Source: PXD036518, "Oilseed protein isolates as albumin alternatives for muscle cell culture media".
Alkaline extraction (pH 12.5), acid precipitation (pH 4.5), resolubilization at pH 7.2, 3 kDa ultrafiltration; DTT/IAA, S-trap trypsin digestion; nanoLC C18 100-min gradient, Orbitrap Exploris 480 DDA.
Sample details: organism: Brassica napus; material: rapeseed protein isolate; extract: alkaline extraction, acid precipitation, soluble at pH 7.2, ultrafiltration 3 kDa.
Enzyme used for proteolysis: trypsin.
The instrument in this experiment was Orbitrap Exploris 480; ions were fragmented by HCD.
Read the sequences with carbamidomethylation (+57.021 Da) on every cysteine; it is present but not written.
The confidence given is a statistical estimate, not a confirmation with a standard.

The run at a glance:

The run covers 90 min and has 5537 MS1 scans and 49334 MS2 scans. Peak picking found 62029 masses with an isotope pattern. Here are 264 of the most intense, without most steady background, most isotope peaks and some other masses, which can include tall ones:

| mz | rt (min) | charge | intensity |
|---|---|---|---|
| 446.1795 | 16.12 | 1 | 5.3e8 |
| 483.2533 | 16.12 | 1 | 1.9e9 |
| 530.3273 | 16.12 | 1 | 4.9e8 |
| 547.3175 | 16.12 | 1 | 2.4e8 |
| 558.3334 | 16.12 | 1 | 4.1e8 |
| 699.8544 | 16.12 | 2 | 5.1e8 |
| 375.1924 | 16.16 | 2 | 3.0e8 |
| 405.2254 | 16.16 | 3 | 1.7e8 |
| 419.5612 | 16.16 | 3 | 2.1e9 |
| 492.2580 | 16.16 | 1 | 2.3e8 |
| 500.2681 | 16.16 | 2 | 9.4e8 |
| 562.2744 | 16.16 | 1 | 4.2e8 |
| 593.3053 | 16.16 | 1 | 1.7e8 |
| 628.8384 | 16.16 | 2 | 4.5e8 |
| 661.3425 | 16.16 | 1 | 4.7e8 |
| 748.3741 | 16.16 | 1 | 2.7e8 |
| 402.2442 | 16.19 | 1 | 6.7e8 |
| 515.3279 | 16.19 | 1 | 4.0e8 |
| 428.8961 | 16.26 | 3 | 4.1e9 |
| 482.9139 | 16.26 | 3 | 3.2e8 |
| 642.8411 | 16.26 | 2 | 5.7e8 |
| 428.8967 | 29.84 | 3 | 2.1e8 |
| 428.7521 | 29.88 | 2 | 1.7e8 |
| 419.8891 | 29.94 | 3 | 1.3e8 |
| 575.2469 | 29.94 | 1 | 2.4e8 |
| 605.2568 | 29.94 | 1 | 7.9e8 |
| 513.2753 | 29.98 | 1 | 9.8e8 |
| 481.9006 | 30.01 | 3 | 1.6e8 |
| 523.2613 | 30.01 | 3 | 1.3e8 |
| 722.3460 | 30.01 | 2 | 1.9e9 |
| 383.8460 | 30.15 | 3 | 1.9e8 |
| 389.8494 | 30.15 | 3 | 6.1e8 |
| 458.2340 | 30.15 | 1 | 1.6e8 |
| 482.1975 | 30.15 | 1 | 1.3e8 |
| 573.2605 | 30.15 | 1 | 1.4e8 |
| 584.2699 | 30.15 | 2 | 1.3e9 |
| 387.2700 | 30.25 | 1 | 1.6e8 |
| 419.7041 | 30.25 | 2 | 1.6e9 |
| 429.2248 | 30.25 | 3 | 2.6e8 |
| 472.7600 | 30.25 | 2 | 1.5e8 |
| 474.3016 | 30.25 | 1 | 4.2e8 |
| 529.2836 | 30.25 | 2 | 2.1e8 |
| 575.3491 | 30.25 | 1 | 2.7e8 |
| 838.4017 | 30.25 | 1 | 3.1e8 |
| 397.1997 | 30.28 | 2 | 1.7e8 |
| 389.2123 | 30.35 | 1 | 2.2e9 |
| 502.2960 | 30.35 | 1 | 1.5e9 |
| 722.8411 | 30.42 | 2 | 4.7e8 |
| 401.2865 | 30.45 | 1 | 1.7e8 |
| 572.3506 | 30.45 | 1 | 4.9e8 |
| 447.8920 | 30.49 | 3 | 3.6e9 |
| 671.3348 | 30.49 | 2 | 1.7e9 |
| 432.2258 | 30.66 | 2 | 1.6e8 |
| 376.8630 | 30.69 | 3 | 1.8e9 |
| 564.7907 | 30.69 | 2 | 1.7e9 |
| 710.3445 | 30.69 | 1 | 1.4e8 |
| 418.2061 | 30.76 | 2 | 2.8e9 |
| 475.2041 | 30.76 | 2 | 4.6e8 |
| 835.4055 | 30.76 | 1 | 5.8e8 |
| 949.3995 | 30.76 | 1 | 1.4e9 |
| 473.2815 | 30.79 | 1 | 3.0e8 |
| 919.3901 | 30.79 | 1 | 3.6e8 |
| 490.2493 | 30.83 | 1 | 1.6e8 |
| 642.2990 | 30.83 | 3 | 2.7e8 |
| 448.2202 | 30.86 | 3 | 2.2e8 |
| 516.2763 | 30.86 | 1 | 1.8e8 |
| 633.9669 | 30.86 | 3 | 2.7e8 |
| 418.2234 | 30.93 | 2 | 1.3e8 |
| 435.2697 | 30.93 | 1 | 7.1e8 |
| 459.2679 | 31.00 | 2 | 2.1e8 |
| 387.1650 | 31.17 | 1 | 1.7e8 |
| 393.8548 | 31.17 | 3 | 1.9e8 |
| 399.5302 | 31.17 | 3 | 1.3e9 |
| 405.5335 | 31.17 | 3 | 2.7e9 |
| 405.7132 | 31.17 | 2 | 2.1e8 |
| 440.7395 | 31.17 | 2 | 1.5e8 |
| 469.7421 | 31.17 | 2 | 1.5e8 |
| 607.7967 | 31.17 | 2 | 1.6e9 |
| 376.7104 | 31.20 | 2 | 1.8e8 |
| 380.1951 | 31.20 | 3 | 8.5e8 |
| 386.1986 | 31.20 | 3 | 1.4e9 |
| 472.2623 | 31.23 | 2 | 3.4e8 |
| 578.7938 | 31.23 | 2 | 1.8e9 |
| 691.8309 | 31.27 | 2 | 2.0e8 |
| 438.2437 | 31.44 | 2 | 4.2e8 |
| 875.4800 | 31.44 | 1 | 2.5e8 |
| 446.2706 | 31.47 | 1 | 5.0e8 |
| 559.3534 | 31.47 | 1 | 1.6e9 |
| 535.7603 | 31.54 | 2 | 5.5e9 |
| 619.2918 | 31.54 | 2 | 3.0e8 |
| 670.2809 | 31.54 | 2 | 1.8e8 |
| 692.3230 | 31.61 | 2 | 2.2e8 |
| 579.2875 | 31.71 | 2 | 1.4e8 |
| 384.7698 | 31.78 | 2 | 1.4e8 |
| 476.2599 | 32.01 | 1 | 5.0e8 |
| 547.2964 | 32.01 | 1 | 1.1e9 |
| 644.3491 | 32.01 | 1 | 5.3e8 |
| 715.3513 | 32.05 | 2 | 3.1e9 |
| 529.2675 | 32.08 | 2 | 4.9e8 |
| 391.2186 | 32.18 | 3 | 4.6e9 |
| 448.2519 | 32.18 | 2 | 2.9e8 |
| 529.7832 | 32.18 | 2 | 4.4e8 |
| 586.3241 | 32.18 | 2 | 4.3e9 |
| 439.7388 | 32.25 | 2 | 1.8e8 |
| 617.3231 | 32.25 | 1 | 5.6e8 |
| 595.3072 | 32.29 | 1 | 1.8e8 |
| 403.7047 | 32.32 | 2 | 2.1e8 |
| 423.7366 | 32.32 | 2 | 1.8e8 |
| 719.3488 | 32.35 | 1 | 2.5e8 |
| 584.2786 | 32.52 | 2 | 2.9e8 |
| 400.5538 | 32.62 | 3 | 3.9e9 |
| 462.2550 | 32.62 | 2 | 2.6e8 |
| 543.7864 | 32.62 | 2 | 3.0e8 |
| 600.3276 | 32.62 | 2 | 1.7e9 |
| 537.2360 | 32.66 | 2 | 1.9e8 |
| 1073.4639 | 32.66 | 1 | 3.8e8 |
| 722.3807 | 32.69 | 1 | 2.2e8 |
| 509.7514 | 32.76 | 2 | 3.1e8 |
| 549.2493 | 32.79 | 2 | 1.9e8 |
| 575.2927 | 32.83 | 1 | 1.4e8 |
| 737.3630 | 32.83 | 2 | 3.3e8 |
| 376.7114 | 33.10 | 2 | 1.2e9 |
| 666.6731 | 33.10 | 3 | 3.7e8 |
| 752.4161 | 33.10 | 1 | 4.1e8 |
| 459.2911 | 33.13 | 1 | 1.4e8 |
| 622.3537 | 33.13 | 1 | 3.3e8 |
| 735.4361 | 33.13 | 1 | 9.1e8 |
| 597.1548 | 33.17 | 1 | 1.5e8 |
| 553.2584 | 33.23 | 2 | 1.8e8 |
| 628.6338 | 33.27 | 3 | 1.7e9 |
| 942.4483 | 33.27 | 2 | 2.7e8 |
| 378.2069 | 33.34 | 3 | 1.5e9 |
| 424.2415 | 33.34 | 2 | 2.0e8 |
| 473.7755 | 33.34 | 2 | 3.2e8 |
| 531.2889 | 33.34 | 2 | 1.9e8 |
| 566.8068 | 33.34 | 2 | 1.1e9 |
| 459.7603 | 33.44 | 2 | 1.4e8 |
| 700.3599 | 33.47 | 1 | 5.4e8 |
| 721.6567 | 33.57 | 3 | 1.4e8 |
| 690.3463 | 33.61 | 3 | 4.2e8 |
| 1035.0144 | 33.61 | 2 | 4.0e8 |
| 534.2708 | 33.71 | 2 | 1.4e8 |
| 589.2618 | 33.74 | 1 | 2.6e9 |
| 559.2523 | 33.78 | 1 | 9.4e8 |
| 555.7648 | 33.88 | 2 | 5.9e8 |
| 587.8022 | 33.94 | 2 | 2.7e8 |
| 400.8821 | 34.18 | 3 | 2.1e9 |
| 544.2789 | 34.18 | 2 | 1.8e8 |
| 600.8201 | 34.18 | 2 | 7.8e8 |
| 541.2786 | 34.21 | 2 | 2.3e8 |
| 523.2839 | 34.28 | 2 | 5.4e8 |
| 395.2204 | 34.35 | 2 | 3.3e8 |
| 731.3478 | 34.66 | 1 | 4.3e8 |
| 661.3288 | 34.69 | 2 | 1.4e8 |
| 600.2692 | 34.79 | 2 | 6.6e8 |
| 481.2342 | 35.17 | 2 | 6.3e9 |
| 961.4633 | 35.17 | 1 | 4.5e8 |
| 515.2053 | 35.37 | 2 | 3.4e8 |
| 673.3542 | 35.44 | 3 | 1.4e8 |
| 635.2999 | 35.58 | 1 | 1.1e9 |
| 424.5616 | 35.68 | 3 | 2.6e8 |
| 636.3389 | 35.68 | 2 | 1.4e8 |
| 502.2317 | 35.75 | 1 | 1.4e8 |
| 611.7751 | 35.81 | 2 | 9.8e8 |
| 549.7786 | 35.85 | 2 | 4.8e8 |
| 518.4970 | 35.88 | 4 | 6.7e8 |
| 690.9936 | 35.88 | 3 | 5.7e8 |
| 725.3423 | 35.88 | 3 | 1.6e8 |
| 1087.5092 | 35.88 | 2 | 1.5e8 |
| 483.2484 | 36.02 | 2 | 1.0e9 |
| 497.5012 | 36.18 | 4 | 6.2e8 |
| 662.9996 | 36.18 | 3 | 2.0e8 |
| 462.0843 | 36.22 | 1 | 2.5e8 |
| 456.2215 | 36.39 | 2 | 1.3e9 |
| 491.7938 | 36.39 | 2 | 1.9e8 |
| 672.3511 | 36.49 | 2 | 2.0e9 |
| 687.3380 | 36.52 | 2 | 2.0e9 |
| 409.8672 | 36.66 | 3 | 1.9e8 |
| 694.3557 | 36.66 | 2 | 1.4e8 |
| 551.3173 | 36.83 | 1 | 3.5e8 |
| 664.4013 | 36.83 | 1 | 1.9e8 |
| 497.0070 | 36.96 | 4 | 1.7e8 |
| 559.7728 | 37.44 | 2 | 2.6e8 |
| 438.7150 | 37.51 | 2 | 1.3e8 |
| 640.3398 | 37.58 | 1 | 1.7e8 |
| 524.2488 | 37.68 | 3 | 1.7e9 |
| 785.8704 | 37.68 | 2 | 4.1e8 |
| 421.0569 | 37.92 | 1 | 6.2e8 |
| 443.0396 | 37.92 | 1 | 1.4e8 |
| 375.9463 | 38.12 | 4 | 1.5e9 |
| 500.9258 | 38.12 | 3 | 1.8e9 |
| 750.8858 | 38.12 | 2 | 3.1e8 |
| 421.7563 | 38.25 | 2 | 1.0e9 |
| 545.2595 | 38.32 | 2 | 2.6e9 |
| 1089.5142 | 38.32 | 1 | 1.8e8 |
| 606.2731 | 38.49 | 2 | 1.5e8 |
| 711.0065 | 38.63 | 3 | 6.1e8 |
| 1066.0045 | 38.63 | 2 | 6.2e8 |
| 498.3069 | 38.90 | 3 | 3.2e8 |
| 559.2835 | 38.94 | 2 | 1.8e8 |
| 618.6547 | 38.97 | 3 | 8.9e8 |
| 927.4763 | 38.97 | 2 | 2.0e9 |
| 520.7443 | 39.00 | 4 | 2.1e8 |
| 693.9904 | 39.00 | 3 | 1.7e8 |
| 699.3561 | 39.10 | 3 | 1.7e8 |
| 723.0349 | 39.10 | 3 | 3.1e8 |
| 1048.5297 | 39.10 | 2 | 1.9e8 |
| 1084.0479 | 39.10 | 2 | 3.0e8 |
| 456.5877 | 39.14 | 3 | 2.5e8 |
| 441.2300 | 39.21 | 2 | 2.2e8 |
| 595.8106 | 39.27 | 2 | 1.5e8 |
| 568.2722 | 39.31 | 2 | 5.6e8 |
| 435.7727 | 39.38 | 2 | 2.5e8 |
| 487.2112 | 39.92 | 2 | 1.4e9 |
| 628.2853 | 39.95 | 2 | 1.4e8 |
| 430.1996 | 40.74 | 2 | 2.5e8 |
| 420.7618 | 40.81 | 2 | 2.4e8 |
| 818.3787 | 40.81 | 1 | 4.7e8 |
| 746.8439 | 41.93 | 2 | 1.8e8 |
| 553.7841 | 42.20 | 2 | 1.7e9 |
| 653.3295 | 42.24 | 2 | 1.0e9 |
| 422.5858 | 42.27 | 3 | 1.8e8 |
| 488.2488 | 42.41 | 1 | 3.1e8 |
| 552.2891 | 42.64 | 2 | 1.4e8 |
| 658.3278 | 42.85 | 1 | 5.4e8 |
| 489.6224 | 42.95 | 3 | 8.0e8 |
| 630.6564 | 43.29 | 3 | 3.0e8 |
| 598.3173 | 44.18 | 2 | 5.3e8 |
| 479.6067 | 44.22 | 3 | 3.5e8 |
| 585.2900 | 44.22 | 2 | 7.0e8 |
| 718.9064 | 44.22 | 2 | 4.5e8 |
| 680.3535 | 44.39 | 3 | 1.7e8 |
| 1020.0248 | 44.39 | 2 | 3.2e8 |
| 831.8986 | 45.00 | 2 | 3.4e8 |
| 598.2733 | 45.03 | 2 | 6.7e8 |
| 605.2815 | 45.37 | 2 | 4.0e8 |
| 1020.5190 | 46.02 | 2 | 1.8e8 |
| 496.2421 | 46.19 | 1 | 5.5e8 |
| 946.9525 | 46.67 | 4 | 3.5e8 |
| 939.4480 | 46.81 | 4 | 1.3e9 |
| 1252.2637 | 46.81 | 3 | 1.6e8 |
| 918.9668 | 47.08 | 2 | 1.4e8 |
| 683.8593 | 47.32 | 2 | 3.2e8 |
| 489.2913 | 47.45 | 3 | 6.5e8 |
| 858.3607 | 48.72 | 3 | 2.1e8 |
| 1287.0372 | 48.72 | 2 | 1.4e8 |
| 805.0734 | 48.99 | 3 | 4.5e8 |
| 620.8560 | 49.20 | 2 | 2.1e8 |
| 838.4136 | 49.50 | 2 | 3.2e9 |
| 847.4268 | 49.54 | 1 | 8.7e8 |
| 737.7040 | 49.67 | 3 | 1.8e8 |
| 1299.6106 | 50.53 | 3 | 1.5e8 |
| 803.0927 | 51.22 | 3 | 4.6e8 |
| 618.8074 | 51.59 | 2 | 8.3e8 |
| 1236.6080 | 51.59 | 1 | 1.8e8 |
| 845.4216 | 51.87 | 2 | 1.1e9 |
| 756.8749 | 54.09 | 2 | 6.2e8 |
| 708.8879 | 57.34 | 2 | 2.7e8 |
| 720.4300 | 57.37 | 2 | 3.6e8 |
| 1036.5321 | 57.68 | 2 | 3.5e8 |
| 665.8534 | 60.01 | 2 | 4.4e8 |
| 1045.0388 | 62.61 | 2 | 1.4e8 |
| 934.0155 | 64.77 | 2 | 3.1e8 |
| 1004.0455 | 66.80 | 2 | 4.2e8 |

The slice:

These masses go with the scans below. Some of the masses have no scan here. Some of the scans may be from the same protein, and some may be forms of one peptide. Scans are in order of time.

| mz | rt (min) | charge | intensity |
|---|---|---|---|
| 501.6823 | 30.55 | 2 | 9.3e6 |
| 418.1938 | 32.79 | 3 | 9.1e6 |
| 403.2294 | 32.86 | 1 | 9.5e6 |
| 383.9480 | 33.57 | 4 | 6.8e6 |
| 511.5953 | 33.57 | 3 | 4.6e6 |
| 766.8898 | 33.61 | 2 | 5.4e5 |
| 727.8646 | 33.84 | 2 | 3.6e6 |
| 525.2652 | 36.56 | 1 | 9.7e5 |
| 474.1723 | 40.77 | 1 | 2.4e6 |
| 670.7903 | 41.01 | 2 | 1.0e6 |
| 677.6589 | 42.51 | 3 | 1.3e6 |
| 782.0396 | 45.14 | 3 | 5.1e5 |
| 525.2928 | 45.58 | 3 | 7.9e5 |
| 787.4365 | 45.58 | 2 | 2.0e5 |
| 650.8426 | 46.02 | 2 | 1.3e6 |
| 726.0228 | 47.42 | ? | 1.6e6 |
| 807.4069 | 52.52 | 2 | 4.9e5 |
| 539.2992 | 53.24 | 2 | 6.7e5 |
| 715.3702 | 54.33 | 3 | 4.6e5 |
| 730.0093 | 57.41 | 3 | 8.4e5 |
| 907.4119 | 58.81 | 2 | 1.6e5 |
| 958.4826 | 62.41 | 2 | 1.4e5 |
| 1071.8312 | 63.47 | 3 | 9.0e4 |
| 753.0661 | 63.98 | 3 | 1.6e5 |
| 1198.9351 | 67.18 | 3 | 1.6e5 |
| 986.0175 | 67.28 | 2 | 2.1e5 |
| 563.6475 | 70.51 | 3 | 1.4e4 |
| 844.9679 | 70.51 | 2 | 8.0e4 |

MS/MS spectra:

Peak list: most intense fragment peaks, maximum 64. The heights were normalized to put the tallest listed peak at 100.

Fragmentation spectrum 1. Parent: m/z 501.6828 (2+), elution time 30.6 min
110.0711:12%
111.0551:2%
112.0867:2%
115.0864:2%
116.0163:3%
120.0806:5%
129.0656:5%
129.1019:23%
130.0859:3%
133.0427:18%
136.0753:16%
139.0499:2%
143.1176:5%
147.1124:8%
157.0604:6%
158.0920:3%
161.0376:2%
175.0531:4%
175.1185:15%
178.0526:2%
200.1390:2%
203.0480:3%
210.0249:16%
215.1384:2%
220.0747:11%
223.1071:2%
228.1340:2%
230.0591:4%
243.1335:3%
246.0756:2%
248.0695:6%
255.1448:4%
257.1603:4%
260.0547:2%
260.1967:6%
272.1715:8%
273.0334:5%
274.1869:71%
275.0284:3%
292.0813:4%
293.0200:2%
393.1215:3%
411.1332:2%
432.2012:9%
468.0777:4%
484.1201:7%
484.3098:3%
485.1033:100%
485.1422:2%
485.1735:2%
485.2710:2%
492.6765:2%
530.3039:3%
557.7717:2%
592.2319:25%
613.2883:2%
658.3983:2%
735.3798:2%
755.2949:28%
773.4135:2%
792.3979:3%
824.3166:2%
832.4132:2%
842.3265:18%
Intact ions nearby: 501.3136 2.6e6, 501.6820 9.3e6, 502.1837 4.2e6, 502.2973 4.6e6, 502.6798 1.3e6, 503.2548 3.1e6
ID: CSYCCPR
Conf.: 99%
Peaks accounted for:
R-NH3 immonium	112.0867
a(1)	133.0427
Y immonium	136.0753
y(1)-NH3	158.0920
y(1)	175.1185
a(2)	220.0747
b(2)-H2O	230.0591
b(2)	248.0695
y(2)-NH3	255.1448
y(2)	272.1715
b(3)-H2O	393.1215
b(3)	411.1332
y(3)	432.2012
precursor-H2O^2	492.6765
y(4)	592.2319
y(5)	755.2949
y(6)-H2O	824.3166
y(6)	842.3265

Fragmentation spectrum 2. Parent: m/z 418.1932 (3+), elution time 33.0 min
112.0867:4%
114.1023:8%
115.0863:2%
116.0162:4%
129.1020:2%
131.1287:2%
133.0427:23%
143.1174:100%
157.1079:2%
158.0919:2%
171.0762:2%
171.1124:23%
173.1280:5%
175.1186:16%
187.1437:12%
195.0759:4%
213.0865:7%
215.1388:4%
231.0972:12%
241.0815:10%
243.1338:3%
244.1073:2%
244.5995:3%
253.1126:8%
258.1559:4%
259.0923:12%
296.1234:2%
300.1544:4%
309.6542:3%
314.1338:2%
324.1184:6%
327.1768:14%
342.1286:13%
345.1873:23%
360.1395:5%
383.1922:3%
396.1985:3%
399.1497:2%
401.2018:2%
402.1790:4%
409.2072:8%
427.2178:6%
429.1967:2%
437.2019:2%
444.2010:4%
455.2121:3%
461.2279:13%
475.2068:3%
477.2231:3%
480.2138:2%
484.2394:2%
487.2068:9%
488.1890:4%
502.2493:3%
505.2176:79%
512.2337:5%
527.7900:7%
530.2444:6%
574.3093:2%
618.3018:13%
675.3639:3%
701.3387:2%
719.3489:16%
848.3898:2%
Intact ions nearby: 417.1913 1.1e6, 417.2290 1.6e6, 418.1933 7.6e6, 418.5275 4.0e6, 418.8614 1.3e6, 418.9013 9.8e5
ID: unassigned

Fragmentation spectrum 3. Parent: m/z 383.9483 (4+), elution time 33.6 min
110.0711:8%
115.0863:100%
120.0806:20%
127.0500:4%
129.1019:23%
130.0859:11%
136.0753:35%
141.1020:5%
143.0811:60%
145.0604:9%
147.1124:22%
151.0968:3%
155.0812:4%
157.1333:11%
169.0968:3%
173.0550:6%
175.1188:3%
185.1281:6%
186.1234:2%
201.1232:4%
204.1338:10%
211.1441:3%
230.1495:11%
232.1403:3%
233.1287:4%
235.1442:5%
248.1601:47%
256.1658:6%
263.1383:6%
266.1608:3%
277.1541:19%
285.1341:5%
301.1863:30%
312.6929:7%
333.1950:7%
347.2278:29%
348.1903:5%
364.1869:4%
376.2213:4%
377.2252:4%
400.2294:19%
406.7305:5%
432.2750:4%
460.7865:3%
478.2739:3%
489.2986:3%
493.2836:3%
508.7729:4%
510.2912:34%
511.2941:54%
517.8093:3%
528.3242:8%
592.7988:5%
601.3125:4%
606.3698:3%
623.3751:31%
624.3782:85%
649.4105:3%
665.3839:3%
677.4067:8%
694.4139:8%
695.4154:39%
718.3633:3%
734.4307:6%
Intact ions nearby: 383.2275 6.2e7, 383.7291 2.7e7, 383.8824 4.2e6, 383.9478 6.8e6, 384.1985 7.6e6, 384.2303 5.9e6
ID: APYGQGFFHKPAGR
Conf.: 99%
Peaks accounted for:
H immonium	110.0711
F immonium	120.0806
Y immonium	136.0753
a(2)	141.1020
b(2)	169.0968
y(1)	175.1188
y(2)	232.1403
y(6)^2	333.1950
y(4)	400.2294
y(7)^2	406.7305
y(9)^2	508.7729
y(5)-NH3	511.2941
y(5)	528.3242
y(11)-NH3^2	592.7988
y(11)^2	601.3125
y(6)	665.3839

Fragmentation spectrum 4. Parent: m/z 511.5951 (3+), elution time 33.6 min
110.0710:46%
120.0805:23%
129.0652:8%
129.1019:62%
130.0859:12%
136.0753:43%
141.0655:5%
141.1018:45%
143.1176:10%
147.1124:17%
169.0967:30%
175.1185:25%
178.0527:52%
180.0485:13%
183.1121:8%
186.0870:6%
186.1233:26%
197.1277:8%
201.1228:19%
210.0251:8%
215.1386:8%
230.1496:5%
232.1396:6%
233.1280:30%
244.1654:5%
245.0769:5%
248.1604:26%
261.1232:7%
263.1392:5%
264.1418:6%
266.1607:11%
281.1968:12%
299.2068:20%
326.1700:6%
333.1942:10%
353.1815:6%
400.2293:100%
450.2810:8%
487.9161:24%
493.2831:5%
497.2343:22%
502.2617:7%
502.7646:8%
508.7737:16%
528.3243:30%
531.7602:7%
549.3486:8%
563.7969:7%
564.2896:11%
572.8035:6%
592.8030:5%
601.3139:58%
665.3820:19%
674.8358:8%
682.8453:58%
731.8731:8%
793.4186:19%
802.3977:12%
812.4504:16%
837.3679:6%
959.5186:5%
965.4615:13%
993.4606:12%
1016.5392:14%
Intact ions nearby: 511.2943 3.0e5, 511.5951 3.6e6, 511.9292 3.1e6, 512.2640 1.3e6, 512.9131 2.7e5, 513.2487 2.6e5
The same neutral mass as scan 3, in a different charge state and at about the same time. The peaks in common include scan 3's y(1), y(2), y(4), y(5), y(6), y(6)^2, y(9)^2 and y(11)^2.
ID: APYGQGFFHKPAGR
Conf.: 99%
Peaks accounted for:
H immonium	110.0710
F immonium	120.0805
internal-AG	129.0652
Y immonium	136.0753
a(2)	141.1018
b(2)	169.0967
y(1)	175.1185
internal-GQ	186.0870
y(2)	232.1396
internal-PY-CO	233.1280
internal-PY	261.1232
internal-HK	266.1607
y(6)^2	333.1942
y(4)	400.2293
y(13)^3	487.9161
y(9)^2	508.7737
y(5)	528.3243
y(10)-NH3^2	564.2896
y(10)^2	572.8035
y(11)-NH3^2	592.8030
y(11)^2	601.3139
y(6)	665.3820
y(12)^2	682.8453
y(7)	812.4504
y(8)	959.5186
y(9)	1016.5392

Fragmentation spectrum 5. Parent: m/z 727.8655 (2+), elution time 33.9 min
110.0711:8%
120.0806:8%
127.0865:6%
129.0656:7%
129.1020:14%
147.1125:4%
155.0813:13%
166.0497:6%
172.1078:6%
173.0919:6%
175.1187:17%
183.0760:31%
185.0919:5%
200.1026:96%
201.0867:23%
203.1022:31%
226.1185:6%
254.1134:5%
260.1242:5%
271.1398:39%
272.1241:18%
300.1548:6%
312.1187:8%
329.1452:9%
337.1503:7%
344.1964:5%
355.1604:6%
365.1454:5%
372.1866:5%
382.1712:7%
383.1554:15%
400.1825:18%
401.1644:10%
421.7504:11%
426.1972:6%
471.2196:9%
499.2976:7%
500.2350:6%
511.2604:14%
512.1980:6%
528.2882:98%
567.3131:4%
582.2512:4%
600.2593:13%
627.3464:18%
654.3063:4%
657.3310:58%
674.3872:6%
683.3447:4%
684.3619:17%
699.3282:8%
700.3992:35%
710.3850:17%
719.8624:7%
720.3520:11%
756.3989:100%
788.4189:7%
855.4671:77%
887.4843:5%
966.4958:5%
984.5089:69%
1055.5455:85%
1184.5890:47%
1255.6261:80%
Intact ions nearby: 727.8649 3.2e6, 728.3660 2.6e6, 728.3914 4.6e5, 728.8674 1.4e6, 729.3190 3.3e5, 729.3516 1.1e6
ID: AQAEAEVVEPQQR
Conf.: 99%
Peaks accounted for:
a(2)	172.1078
internal-AE-CO	173.0919
y(1)	175.1187
b(2)-NH3	183.0760
b(2)	200.1026
internal-AE	201.0867
internal-PQ	226.1185
b(3)-NH3	254.1134
b(3)	271.1398
internal-AEA	272.1241
internal-AEV	300.1548
internal-QAE	329.1452
internal-EPQ-H2O	337.1503
internal-EPQ	355.1604
a(4)	372.1866
b(4)-H2O	382.1712
b(4)-NH3	383.1554
b(4)	400.1825
internal-AEAE	401.1644
b(5)	471.2196
y(4)-NH3	511.2604
y(4)	528.2882
b(6)-H2O	582.2512
b(6)	600.2593
y(5)	657.3310
y(12)-H2O^2	683.3447
b(7)	699.3282
y(6)	756.3989
y(7)	855.4671
y(8)-H2O	966.4958
y(8)	984.5089
y(9)	1055.5455
y(10)	1184.5890
y(11)	1255.6261

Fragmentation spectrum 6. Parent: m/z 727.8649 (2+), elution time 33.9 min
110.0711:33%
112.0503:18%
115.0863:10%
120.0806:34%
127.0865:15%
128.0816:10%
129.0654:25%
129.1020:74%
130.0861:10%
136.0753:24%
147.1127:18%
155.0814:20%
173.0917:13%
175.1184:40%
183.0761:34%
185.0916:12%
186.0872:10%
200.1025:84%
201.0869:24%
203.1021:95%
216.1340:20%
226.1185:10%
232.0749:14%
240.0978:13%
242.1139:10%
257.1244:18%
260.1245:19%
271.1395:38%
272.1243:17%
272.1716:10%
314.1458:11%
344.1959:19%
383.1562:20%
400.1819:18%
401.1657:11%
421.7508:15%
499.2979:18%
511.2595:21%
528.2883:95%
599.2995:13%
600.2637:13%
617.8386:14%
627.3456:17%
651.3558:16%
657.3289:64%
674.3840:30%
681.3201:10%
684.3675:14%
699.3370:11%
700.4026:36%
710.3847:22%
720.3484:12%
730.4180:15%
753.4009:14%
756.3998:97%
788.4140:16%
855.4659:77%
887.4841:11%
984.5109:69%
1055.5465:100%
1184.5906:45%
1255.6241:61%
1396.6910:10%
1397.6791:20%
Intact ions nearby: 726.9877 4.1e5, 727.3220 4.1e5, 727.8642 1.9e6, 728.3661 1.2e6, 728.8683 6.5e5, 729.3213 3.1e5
The same precursor as scan 5 and at about the same time. Shared peaks include that scan's y(4), y(5), y(6), y(7), y(8), y(9), y(10) and y(11).
ID: AQAEAEVVEPQQR
Conf.: 99%
Peaks accounted for:
internal-AE-CO	173.0917
y(1)	175.1184
b(2)-NH3	183.0761
b(2)	200.1025
internal-AE	201.0869
internal-PQ	226.1185
internal-QQ	257.1244
b(3)	271.1395
internal-AEA	272.1243
b(4)-NH3	383.1562
b(4)	400.1819
internal-AEAE	401.1657
y(4)-NH3	511.2595
y(4)	528.2883
b(6)	600.2637
y(5)	657.3289
b(7)-H2O	681.3201
y(6)	756.3998
y(7)	855.4659
y(8)	984.5109
y(9)	1055.5465
y(10)	1184.5906
y(11)	1255.6241

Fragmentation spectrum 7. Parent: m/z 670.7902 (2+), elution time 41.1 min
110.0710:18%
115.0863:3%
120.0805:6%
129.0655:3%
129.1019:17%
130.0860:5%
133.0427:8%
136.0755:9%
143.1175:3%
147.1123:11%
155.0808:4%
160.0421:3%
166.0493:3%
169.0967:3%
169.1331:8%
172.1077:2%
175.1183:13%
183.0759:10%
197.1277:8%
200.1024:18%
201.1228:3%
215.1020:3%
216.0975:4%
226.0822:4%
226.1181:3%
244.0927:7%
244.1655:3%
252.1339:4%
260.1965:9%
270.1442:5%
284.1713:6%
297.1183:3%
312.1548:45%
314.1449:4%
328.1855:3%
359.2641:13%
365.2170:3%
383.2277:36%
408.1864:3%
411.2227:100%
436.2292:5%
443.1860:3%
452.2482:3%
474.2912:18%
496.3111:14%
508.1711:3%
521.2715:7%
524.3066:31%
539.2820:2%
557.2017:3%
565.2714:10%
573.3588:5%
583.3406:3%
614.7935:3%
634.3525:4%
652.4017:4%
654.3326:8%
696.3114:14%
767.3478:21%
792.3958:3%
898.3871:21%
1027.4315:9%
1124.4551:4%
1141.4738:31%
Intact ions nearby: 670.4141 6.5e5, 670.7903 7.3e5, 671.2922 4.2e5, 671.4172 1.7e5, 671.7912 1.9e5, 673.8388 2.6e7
ID: AQNEMAMEFNR
Conf.: 99%
Peaks accounted for:
F immonium	120.0805
a(2)	172.1077
y(1)	175.1183
b(2)-NH3	183.0759
b(2)	200.1024
b(3)-NH3	297.1183
b(3)	314.1449
y(3)	436.2292
b(4)	443.1860
b(5)-NH3	557.2017
y(4)	565.2714
y(5)	696.3114
y(6)	767.3478
y(7)	898.3871
y(8)	1027.4315
y(9)-NH3	1124.4551
y(9)	1141.4738

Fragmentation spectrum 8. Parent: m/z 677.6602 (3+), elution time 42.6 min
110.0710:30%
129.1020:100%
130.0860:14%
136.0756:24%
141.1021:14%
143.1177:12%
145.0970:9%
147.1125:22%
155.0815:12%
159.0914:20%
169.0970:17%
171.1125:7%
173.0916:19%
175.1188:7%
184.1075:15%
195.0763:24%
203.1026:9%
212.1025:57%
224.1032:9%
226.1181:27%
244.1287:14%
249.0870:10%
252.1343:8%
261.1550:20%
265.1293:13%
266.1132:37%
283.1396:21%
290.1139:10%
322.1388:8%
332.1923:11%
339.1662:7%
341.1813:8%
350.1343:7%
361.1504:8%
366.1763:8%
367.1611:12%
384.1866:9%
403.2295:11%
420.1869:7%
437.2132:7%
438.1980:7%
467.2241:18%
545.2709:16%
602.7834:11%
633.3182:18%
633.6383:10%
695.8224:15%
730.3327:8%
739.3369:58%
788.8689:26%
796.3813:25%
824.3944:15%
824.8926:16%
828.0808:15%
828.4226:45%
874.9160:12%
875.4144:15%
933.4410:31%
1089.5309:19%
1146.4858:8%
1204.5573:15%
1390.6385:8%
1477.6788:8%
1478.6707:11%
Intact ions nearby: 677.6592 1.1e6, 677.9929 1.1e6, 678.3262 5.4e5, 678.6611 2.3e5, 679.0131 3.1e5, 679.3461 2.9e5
ID: NPATAVSWDGVHYTEAANK
Conf.: 90%
Peaks accounted for:
H immonium	110.0710
y(1)-H2O	129.1020
y(1)-NH3	130.0860
Y immonium	136.0756
internal-PA-CO	141.1021
internal-AV-CO	143.1177
internal-AT-CO	145.0970
y(1)	147.1125
internal-AT-H2O	155.0815
W immonium	159.0914
internal-PA	169.0970
internal-AV	171.1125
internal-AT	173.0916
a(2)	184.1075
b(2)-NH3	195.0763
b(2)	212.1025
y(2)-NH3	244.1287
y(2)	261.1550
b(3)-H2O	265.1293
b(3)-NH3	266.1132
b(3)	283.1396
y(3)	332.1923
internal-PATA	341.1813
b(4)-H2O	366.1763
b(4)-NH3	367.1611
b(4)	384.1866
y(4)	403.2295
b(5)-H2O	437.2132
b(5)-NH3	438.1980
y(8)^2	467.2241
y(10)^2	545.2709
y(11)^2	602.7834
y(6)	633.3182
y(12)^2	695.8224
y(13)-H2O^2	730.3327
y(13)^2	739.3369
y(14)^2	788.8689
y(7)	796.3813
y(15)^2	824.3944
y(15)^2 M+1	824.8926
y(16)^2	874.9160
y(16)^2 M+1	875.4144
y(8)	933.4410
y(10)	1089.5309
y(11)	1204.5573
y(12)	1390.6385
y(13)	1477.6788
y(13) M+1	1478.6707

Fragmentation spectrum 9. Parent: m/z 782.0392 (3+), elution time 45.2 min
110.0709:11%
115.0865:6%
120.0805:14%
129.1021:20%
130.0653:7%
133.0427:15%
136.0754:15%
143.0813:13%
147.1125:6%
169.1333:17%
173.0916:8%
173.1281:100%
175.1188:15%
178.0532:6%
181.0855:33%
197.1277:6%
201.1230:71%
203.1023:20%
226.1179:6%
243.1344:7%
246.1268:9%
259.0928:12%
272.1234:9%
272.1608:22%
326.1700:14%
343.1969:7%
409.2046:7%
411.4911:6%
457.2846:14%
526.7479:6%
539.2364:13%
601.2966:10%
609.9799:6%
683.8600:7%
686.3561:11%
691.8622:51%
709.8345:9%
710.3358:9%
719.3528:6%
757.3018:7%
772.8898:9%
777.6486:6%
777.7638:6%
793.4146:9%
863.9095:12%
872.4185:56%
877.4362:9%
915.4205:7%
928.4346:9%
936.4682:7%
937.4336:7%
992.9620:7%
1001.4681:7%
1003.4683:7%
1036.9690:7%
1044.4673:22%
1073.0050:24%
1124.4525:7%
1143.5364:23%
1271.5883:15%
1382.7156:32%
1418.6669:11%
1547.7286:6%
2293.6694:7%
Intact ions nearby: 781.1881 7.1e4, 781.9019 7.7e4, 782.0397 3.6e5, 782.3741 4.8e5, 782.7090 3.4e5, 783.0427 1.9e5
ID: SLAAEEPVEFQVENDNN(deam)GRPK
Conf.: 95%
Peaks accounted for:
internal-AA-CO	115.0865
F immonium	120.0805
y(1)-H2O	129.1021
internal-AA	143.0813
y(1)	147.1125
internal-PV-CO	169.1333
a(2)	173.1281
internal-PV	197.1277
b(2)	201.1230
internal-EE	259.0928
internal-AAE	272.1234
b(3)	272.1608
internal-EPV	326.1700
b(4)	343.1969
y(4)	457.2846
internal-PVEFQ	601.2966
y(6)	686.3561
y(12)^2	709.8345
y(12)^2 M+1	710.3358
y(15)-NH3^2	863.9095
y(15)^2	872.4185
y(8)	915.4205
y(16)-NH3^2	928.4346
y(17)-NH3^2	992.9620
y(17)^2	1001.4681
y(18)^2	1036.9690
y(9)	1044.4673
y(10)	1143.5364
y(11)	1271.5883
y(12)	1418.6669
y(13)	1547.7286

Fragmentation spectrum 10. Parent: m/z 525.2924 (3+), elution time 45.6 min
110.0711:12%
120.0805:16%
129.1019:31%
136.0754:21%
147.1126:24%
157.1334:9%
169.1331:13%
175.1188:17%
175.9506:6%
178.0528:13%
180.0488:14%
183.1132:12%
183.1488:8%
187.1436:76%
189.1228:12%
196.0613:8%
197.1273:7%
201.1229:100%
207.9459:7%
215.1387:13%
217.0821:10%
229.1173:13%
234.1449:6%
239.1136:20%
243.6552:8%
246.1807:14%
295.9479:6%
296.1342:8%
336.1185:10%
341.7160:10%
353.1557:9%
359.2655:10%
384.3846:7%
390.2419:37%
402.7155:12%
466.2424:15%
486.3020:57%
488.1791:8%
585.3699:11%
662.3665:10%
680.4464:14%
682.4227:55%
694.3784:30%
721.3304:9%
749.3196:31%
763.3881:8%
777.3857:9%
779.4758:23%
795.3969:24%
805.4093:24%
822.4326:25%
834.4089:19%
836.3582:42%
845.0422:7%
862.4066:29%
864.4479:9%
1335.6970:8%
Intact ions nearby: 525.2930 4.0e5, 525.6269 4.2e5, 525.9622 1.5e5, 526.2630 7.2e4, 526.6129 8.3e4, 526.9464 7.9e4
ID: THGGLLTDPPVPITR
Conf.: 99%
Peaks accounted for:
H immonium	110.0711
y(1)	175.1188
b(2)	239.1136
y(4)^2	243.6552
b(3)	296.1342
y(6)^2	341.7160
b(4)	353.1557
y(7)^2	390.2419
b(5)	466.2424
y(4)	486.3020
y(5)	585.3699
b(7)-H2O	662.3665
y(6)	682.4227
b(8)-H2O	777.3857
y(7)	779.4758
b(8)	795.3969

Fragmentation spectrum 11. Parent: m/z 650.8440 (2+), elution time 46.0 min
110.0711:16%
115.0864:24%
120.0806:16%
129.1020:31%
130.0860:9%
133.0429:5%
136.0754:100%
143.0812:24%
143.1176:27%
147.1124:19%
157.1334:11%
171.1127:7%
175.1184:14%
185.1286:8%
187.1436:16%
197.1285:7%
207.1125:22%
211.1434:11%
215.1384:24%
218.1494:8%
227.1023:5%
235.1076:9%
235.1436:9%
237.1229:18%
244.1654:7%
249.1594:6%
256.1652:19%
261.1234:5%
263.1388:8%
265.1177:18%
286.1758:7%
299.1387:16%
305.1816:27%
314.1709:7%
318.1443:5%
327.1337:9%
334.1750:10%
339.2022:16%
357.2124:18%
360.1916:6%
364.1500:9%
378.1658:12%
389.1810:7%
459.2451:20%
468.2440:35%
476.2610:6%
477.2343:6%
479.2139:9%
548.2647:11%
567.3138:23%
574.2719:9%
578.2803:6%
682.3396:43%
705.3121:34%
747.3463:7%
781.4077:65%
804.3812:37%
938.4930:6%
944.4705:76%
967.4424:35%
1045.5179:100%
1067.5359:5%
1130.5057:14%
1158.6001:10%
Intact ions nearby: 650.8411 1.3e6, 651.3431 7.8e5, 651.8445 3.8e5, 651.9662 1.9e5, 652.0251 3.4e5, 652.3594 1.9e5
ID: AAITYVDVYSAK
Conf.: 99%
Peaks accounted for:
a(2)	115.0864
y(1)-H2O	129.1020
y(1)-NH3	130.0860
Y immonium	136.0754
b(2)	143.0812
y(1)	147.1124
internal-AI-CO	157.1334
internal-AI	185.1286
internal-IT-CO	187.1436
internal-IT-H2O	197.1285
internal-IT	215.1384
y(2)	218.1494
internal-YV-CO	235.1436
internal-TY-CO	237.1229
b(3)	256.1652
internal-YV	263.1388
internal-TY	265.1177
internal-AIT	286.1758
y(3)	305.1816
internal-VDV	314.1709
b(4)-H2O	339.2022
b(4)	357.2124
internal-YVD	378.1658
y(4)	468.2440
internal-YVDV	477.2343
internal-TYVD	479.2139
y(5)	567.3138
y(6)	682.3396
y(7)	781.4077
y(8)	944.4705
y(9)	1045.5179
y(10)	1158.6001

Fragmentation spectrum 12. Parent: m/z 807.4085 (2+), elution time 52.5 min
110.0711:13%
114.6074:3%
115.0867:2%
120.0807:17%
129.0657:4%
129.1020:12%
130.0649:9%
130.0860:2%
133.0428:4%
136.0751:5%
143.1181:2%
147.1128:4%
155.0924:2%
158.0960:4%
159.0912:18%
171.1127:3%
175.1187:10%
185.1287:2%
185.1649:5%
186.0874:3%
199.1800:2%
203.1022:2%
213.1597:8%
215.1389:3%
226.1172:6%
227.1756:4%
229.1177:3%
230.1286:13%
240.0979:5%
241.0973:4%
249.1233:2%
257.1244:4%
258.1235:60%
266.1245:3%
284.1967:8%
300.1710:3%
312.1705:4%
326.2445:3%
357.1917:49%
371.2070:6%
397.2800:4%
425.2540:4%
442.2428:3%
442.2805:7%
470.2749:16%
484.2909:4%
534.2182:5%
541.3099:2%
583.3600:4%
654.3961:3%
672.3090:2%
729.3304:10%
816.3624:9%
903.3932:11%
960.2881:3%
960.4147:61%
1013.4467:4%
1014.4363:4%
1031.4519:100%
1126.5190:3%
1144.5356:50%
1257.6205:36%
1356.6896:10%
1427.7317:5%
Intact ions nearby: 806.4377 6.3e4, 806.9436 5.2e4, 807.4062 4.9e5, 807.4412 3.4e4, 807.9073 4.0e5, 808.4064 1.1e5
ID: WAVLIAGSSGYGNYR
Conf.: 99%
Peaks accounted for:
internal-AG	129.0657
Y immonium	136.0751
internal-AV-CO	143.1181
W immonium	159.0912
internal-AV	171.1127
y(1)	175.1187
internal-IA	185.1287
internal-VL-CO	185.1649
internal-LI-CO	199.1800
internal-VL	213.1597
internal-LI	227.1756
a(2)	230.1286
b(2)	258.1235
internal-AVL	284.1967
internal-VLI	326.2445
b(3)	357.1917
internal-AVLI	397.2800
a(4)	442.2805
b(4)	470.2749
b(5)	583.3600
b(6)	654.3961
y(5)	672.3090
y(6)	729.3304
y(7)	816.3624
y(8)	903.3932
y(9)	960.4147
y(10)-H2O	1013.4467
y(10)	1031.4519
y(11)-H2O	1126.5190
y(11)	1144.5356
y(12)	1257.6205
y(13)	1356.6896
y(14)	1427.7317

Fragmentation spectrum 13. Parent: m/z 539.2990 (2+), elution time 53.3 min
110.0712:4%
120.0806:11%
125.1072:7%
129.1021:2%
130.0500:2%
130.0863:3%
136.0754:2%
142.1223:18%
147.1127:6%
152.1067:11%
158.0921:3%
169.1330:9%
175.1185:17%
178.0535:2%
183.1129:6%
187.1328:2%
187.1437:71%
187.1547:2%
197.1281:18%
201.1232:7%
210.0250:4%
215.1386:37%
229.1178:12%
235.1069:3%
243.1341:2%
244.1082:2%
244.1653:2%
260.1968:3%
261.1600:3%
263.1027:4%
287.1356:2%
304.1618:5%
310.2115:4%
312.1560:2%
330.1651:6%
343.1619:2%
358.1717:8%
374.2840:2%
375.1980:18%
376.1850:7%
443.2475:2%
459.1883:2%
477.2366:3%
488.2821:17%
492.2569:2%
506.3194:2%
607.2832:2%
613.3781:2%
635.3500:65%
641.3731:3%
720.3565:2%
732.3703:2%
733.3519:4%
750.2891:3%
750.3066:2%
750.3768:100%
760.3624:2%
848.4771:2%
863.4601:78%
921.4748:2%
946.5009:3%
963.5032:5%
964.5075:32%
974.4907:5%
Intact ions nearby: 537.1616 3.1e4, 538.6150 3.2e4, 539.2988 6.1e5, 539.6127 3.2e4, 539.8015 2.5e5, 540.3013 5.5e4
ID: LTIDFIAER
Conf.: 99%
Peaks accounted for:
F immonium	120.0806
y(1)-NH3	158.0921
y(1)	175.1185
a(2)	187.1437
b(2)-H2O	197.1281
internal-ID-CO	201.1232
b(2)	215.1386
internal-ID	229.1178
internal-DF-CO	235.1069
internal-FI	261.1600
internal-DF	263.1027
y(2)-NH3	287.1356
y(2)	304.1618
b(3)-H2O	310.2115
internal-TID-H2O	312.1560
internal-TID	330.1651
y(3)-NH3	358.1717
y(3)	375.1980
internal-IDF	376.1850
b(4)	443.2475
internal-TIDF	477.2366
y(4)	488.2821
y(5)	635.3500
y(6)-H2O	732.3703
y(6)-NH3	733.3519
y(6)	750.3768
y(7)	863.4601
y(8)-H2O	946.5009
y(8)	964.5075

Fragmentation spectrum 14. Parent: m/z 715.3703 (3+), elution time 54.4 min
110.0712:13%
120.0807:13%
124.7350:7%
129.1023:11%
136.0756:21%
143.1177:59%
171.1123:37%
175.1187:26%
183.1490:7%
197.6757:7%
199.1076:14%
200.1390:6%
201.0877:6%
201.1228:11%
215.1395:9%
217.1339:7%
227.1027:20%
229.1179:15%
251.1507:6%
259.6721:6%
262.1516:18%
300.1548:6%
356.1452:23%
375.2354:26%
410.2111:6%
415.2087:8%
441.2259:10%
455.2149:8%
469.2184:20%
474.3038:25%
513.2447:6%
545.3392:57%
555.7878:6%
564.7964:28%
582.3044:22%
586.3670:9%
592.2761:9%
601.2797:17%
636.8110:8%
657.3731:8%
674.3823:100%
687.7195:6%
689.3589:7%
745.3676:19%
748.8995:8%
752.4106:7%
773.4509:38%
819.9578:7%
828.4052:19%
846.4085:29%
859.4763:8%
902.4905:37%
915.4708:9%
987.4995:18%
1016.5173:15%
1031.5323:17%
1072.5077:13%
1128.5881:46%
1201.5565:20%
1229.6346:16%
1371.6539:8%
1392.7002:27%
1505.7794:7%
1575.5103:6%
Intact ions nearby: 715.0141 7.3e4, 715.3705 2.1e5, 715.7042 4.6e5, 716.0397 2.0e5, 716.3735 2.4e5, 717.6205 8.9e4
ID: VAPAYHLYTPEEVEAVISR
Conf.: 99%
Peaks accounted for:
H immonium	110.0712
Y immonium	136.0756
a(2)	143.1177
b(2)	171.1123
y(1)	175.1187
internal-TP	199.1076
internal-EA	201.0877
internal-IS	201.1228
internal-PE	227.1027
internal-EV	229.1179
internal-HL	251.1507
y(2)	262.1516
internal-VEA	300.1548
internal-PEE	356.1452
y(3)	375.2354
internal-PEEV	455.2149
internal-PAYH	469.2184
y(4)	474.3038
y(5)	545.3392
y(10)-H2O^2	555.7878
y(10)^2	564.7964
internal-PAYHL	582.3044
y(6)	674.3823
internal-PAYHLY	745.3676
b(7)	752.4106
y(7)	773.4509
y(8)	902.4905
b(8)	915.4708
y(17)^2	987.4995
b(9)	1016.5173
y(9)	1031.5323
y(10)	1128.5881
y(11)	1229.6346
b(12)	1371.6539
y(12)	1392.7002
y(13)	1505.7794

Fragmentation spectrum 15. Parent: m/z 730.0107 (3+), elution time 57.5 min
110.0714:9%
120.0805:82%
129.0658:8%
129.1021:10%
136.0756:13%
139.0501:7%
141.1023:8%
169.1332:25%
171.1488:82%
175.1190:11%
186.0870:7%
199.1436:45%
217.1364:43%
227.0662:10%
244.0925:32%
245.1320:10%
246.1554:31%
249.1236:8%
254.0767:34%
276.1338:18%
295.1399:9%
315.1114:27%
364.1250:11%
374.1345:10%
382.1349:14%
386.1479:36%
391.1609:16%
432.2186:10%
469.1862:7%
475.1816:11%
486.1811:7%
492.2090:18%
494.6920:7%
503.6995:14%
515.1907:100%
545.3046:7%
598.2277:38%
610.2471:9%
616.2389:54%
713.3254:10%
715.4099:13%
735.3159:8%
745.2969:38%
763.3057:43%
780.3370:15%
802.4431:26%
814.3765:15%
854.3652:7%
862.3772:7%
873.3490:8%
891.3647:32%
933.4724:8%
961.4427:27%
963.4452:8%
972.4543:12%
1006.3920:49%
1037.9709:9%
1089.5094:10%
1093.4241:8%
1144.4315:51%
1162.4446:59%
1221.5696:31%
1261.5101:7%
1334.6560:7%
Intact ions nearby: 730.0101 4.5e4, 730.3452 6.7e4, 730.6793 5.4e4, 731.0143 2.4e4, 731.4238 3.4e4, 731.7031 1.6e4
ID: IMEIDDHIGCAMSGLIADAR
Conf.: 99%
Peaks accounted for:
H immonium	110.0714
y(1)	175.1190
a(2)	217.1364
b(2)	245.1320
y(2)	246.1554
y(4)	432.2186
y(5)	545.3046
y(7)	715.4099
y(8)	802.4431
b(7)	854.3652
y(9)	933.4724
y(18)-H2O^2	963.4452
y(18)^2	972.4543
y(19)^2	1037.9709
y(12)	1221.5696
y(13)	1334.6560

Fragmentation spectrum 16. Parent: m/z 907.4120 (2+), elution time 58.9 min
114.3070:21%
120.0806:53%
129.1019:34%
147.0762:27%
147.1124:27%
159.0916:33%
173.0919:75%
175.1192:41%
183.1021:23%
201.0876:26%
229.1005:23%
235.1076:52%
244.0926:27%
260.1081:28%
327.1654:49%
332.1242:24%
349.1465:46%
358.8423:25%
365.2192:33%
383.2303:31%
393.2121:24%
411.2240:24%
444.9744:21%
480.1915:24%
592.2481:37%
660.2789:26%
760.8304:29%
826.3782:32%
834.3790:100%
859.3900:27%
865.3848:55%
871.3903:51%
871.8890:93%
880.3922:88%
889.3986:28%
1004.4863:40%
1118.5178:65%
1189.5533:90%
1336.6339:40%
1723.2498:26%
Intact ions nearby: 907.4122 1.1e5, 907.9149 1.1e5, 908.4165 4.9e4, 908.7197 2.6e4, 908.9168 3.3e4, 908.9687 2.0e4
ID: SFDQFANAVLEGACER
Conf.: 99%
Peaks accounted for:
F immonium	120.0806
y(1)	175.1192
b(2)	235.1076
b(3)-H2O	332.1242
y(5)	592.2481
y(7)	834.3790
y(9)	1004.4863
y(10)	1118.5178
y(11)	1189.5533
y(12)	1336.6339

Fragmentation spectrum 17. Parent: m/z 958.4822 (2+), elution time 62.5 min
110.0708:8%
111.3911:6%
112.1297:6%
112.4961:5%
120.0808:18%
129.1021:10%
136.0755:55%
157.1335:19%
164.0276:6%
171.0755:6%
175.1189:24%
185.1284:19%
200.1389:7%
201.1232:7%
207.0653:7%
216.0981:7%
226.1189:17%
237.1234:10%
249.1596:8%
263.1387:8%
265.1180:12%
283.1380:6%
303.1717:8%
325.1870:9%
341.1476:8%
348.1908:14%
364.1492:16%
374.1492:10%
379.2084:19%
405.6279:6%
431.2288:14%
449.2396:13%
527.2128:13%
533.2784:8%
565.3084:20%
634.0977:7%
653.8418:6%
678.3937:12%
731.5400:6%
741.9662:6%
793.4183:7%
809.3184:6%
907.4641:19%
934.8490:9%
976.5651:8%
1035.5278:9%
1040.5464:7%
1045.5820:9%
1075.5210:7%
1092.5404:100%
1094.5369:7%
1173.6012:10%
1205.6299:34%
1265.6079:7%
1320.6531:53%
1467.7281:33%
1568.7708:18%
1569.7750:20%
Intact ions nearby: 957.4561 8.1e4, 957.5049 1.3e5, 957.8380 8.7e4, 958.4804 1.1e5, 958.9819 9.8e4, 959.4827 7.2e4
ID: ALYTFDIGQNDLSVGFR
Conf.: 99%
Peaks accounted for:
F immonium	120.0808
Y immonium	136.0755
a(2)	157.1335
y(1)	175.1189
b(2)	185.1284
internal-LS	201.1232
internal-YT-CO	237.1234
internal-YT	265.1180
b(3)	348.1908
internal-TFD	364.1492
y(3)	379.2084
b(4)-H2O	431.2288
b(4)	449.2396
internal-YTFD	527.2128
y(5)	565.3084
y(6)	678.3937
y(7)	793.4183
y(8)	907.4641
y(9)	1035.5278
y(10)-NH3	1075.5210
y(10)	1092.5404
y(11)	1205.6299
y(12)	1320.6531
y(13)	1467.7281
y(14)	1568.7708
y(14) M+1	1569.7750

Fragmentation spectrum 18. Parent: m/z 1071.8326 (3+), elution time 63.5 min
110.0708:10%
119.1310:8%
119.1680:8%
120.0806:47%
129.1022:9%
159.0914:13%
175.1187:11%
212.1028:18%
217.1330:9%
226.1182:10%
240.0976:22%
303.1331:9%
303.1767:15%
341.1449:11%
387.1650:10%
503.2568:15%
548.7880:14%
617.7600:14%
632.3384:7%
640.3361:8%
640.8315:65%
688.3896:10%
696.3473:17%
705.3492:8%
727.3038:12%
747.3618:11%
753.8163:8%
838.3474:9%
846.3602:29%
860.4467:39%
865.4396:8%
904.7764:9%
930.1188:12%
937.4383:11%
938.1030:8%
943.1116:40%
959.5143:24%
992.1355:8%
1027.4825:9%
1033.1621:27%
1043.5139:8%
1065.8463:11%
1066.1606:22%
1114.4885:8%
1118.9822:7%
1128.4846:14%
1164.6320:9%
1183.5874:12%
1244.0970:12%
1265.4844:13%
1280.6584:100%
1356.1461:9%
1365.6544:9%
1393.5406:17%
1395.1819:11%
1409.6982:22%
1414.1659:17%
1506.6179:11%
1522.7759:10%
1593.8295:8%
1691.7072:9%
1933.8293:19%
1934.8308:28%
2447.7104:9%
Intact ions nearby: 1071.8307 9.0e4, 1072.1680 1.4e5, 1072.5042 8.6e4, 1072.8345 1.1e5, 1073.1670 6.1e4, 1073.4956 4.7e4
ID: unassigned

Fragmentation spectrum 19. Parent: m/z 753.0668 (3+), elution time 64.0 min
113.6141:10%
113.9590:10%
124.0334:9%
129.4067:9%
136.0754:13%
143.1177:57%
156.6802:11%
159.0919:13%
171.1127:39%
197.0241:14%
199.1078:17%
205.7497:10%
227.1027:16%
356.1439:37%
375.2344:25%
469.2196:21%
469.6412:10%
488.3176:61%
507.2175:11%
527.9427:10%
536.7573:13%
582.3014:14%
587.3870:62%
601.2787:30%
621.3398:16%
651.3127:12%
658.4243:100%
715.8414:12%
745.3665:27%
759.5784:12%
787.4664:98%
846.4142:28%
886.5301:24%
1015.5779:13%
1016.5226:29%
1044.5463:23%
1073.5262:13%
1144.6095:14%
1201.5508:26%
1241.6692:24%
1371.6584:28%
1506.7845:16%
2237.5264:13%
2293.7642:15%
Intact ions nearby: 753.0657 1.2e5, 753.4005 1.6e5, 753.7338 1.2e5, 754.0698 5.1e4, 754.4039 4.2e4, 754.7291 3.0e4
Against scan 14, the neutral mass is about 113.09 Da heavier. The peaks in common include that scan's b(2), b(9) and b(12). Shifted by that mass: scan 14's y(2) to 375.2344 (y(3) here), y(3) to 488.3176 (y(4) here), y(4) to 587.3870 (y(5) here), y(5) to 658.4243 (y(6) here), y(6) to 787.4664 (y(7) here).
ID: VAPAYHLYTPEEVEAVISRL
Conf.: 99%
Peaks accounted for:
Y immonium	136.0754
a(2)	143.1177
b(2)	171.1127
internal-TP	199.1078
internal-PE	227.1027
internal-PEE	356.1439
y(3)	375.2344
internal-PAYH	469.2196
y(4)	488.3176
internal-PAYHL	582.3014
y(5)	587.3870
y(11)^2	621.3398
y(6)	658.4243
internal-PAYHLY	745.3665
y(7)	787.4664
y(8)	886.5301
y(9)	1015.5779
b(9)	1016.5226
y(10)	1144.6095
y(11)	1241.6692
b(12)	1371.6584

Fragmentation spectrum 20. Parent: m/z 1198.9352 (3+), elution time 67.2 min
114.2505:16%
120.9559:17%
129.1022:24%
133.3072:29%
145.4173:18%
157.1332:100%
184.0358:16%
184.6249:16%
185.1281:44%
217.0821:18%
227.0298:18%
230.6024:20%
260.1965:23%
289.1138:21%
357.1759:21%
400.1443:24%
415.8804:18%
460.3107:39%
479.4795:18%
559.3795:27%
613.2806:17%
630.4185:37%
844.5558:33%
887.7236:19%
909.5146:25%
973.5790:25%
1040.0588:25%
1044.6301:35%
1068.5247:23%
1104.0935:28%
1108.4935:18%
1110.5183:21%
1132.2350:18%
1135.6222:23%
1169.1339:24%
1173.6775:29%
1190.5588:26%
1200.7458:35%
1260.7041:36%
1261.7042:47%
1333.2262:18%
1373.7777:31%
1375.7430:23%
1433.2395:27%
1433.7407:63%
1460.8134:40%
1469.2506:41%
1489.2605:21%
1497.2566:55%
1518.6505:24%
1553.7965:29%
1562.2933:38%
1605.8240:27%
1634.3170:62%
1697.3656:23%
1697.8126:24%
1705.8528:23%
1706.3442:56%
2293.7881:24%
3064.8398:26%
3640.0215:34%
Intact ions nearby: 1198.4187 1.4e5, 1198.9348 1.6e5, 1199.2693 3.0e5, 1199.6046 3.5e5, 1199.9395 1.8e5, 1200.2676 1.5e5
ID: AIGSGSEGADSSLQEQFNKDLSLSEAETIAVSILK
Conf.: 90%
Peaks accounted for:
y(1)-H2O	129.1022
a(2)	157.1332
b(2)	185.1281
y(2)	260.1965
internal-GSGS	289.1138
y(4)	460.3107
y(5)	559.3795
y(6)	630.4185
y(8)	844.5558
y(9)	973.5790
y(10)	1044.6301
y(11)	1173.6775
y(12)	1260.7041
y(12) M+1	1261.7042
y(13)	1373.7777
y(25)^2	1375.7430
y(26)^2	1433.2395
y(26)^2 M+1	1433.7407
y(14)	1460.8134
y(28)^2	1497.2566
y(33)^2	1705.8528
y(33)^2 M+1	1706.3442

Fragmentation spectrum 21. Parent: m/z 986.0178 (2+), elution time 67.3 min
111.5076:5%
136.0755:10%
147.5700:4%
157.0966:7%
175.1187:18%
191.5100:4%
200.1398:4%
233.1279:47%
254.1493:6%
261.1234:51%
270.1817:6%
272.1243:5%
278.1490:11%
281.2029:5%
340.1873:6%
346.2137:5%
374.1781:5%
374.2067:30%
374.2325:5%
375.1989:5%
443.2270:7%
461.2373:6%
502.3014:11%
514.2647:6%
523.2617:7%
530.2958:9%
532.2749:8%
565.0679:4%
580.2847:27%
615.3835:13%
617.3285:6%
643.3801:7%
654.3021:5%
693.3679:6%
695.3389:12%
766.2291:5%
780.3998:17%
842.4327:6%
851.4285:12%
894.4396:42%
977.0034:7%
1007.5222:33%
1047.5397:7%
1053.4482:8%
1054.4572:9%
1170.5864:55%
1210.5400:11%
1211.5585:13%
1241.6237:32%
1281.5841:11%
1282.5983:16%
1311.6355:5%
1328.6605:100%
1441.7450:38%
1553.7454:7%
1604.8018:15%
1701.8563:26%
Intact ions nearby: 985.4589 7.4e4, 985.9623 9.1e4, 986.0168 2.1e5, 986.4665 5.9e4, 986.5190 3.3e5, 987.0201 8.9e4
ID: VGLPYLSAYLNSLGSNFR
Conf.: 99%
Peaks accounted for:
Y immonium	136.0755
b(2)	157.0966
y(1)	175.1187
internal-PY-CO	233.1279
internal-PY	261.1234
b(3)	270.1817
internal-LPY	374.2067
internal-PYLS	461.2373
a(5)	502.3014
y(4)	523.2617
b(5)	530.2958
internal-PYLSA	532.2749
y(5)	580.2847
a(6)	615.3835
b(6)	643.3801
y(6)	693.3679
internal-PYLSAY	695.3389
y(7)	780.3998
y(15)-H2O^2	842.4327
y(15)^2	851.4285
y(8)	894.4396
precursor-H2O^2	977.0034
y(9)	1007.5222
y(10)	1170.5864
y(11)	1241.6237
y(12)-NH3	1311.6355
y(12)	1328.6605
y(13)	1441.7450
y(14)	1604.8018
y(15)	1701.8563

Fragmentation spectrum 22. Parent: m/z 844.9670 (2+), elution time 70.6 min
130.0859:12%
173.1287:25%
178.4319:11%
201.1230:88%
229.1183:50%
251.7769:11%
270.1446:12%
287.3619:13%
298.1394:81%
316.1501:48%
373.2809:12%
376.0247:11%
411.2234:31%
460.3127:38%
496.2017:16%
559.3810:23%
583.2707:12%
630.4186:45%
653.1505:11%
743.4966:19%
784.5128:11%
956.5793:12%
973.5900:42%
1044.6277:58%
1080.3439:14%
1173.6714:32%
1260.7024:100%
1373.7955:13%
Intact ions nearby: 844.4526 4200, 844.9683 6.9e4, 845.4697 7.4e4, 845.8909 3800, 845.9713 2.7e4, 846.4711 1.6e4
Against scan 20, the neutral mass is about 1905.86 Da lighter. The peaks in common include that scan's y(4), y(5), y(6), y(9), y(10), y(11), y(12) and y(13).
ID: DLSLSEAETIAVSILK
Conf.: 99%
Peaks accounted for:
y(1)-NH3	130.0859
a(2)	201.1230
b(2)	229.1183
b(3)-H2O	298.1394
b(3)	316.1501
y(3)	373.2809
b(4)-H2O	411.2234
y(4)	460.3127
y(5)	559.3810
y(6)	630.4186
y(7)	743.4966
y(9)	973.5900
y(10)	1044.6277
y(11)	1173.6714
y(12)	1260.7024
y(13)	1373.7955

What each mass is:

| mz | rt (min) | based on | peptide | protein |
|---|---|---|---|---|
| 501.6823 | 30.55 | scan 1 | CSYCCPR | hypothetical protein (A0A816JMP9) |
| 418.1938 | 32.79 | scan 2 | not assigned | - |
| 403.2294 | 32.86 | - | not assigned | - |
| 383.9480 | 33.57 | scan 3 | APYGQGFFHKPAGR | Uncharacterized protein (A0ABQ7XY56) |
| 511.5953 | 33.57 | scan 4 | APYGQGFFHKPAGR | Uncharacterized protein (A0ABQ7XY56) |
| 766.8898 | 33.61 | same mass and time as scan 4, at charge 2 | APYGQGFFHKPAGR | Uncharacterized protein (A0ABQ7XY56) |
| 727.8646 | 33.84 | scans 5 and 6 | AQAEAEVVEPQQR | a variant or close relative of hypothetical protein (A0A816JMP9) |
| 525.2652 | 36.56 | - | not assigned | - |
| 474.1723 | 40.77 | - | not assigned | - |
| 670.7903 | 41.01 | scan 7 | AQNEMAMEFNR | Uncharacterized protein (A0ABQ7XY56) |
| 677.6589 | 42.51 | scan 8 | NPATAVSWDGVHYTEAANK | Uncharacterized protein (A0ABQ7XY56) |
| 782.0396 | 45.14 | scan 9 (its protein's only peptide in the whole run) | SLAAEEPVEFQVENDNN(deam)GRPK | a variant or close relative of hypothetical protein (A0A078FNA6) (rests on one peptide) |
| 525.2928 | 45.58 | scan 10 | THGGLLTDPPVPITR | Uncharacterized protein (A0ABQ7XY56) |
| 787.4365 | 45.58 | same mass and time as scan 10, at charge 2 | THGGLLTDPPVPITR | Uncharacterized protein (A0ABQ7XY56) |
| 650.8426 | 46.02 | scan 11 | AAITYVDVYSAK | Uncharacterized protein (A0ABQ7XY56) |
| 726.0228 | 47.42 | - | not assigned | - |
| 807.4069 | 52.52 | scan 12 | WAVLIAGSSGYGNYR | legumain (A0A816IMW3) |
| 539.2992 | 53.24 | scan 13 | LTIDFIAER | Uncharacterized protein (A0ABQ7XY56) |
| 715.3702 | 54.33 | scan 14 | VAPAYHLYTPEEVEAVISR | BnaA06g00680D protein (A0A078GC78) |
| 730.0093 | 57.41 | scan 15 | IMEIDDHIGCAMSGLIADAR | BnaA06g00680D protein (A0A078GC78) |
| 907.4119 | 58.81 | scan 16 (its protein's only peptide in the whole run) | SFDQFANAVLEGACER | U6 snRNA-associated Sm-like protein LSm1 (A0A078H6U8) (rests on one peptide) |
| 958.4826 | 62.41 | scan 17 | ALYTFDIGQNDLSVGFR | Uncharacterized protein (A0ABQ7XY56) |
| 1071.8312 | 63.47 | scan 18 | not assigned | - |
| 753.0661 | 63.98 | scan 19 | VAPAYHLYTPEEVEAVISRL | BnaA06g00680D protein (A0A078GC78) |
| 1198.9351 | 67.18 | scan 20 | AIGSGSEGADSSLQEQFNKDLSLSEAETIAVSILK | BnaA06g00680D protein (A0A078GC78) |
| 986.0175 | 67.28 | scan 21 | VGLPYLSAYLNSLGSNFR | Uncharacterized protein (A0ABQ7XY56) |
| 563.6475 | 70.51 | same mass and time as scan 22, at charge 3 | DLSLSEAETIAVSILK | BnaA06g00680D protein (A0A078GC78) |
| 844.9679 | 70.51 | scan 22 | DLSLSEAETIAVSILK | BnaA06g00680D protein (A0A078GC78) |

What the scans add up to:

- Scans 1, 5 and 6: 2 peptides of hypothetical protein (DARMORV10_C04P02590.1, A0A816JMP9) or of its close relatives.
- Scans 3, 4, 7, 8, 10, 11, 13, 17 and 21: 8 peptides of Uncharacterized protein (HID58_089131, A0ABQ7XY56). These scans cover residues 65-78, 84-110, 178-194, 261-271, 287-298, 347-365 and 371-385 of its 390 residues.
- Scans 14, 15, 19, 20 and 22: 5 peptides of BnaA06g00680D protein (BnaA06g00680D, A0A078GC78). These scans cover residues 562-581, 662-696 and 713-732 of its 732 residues.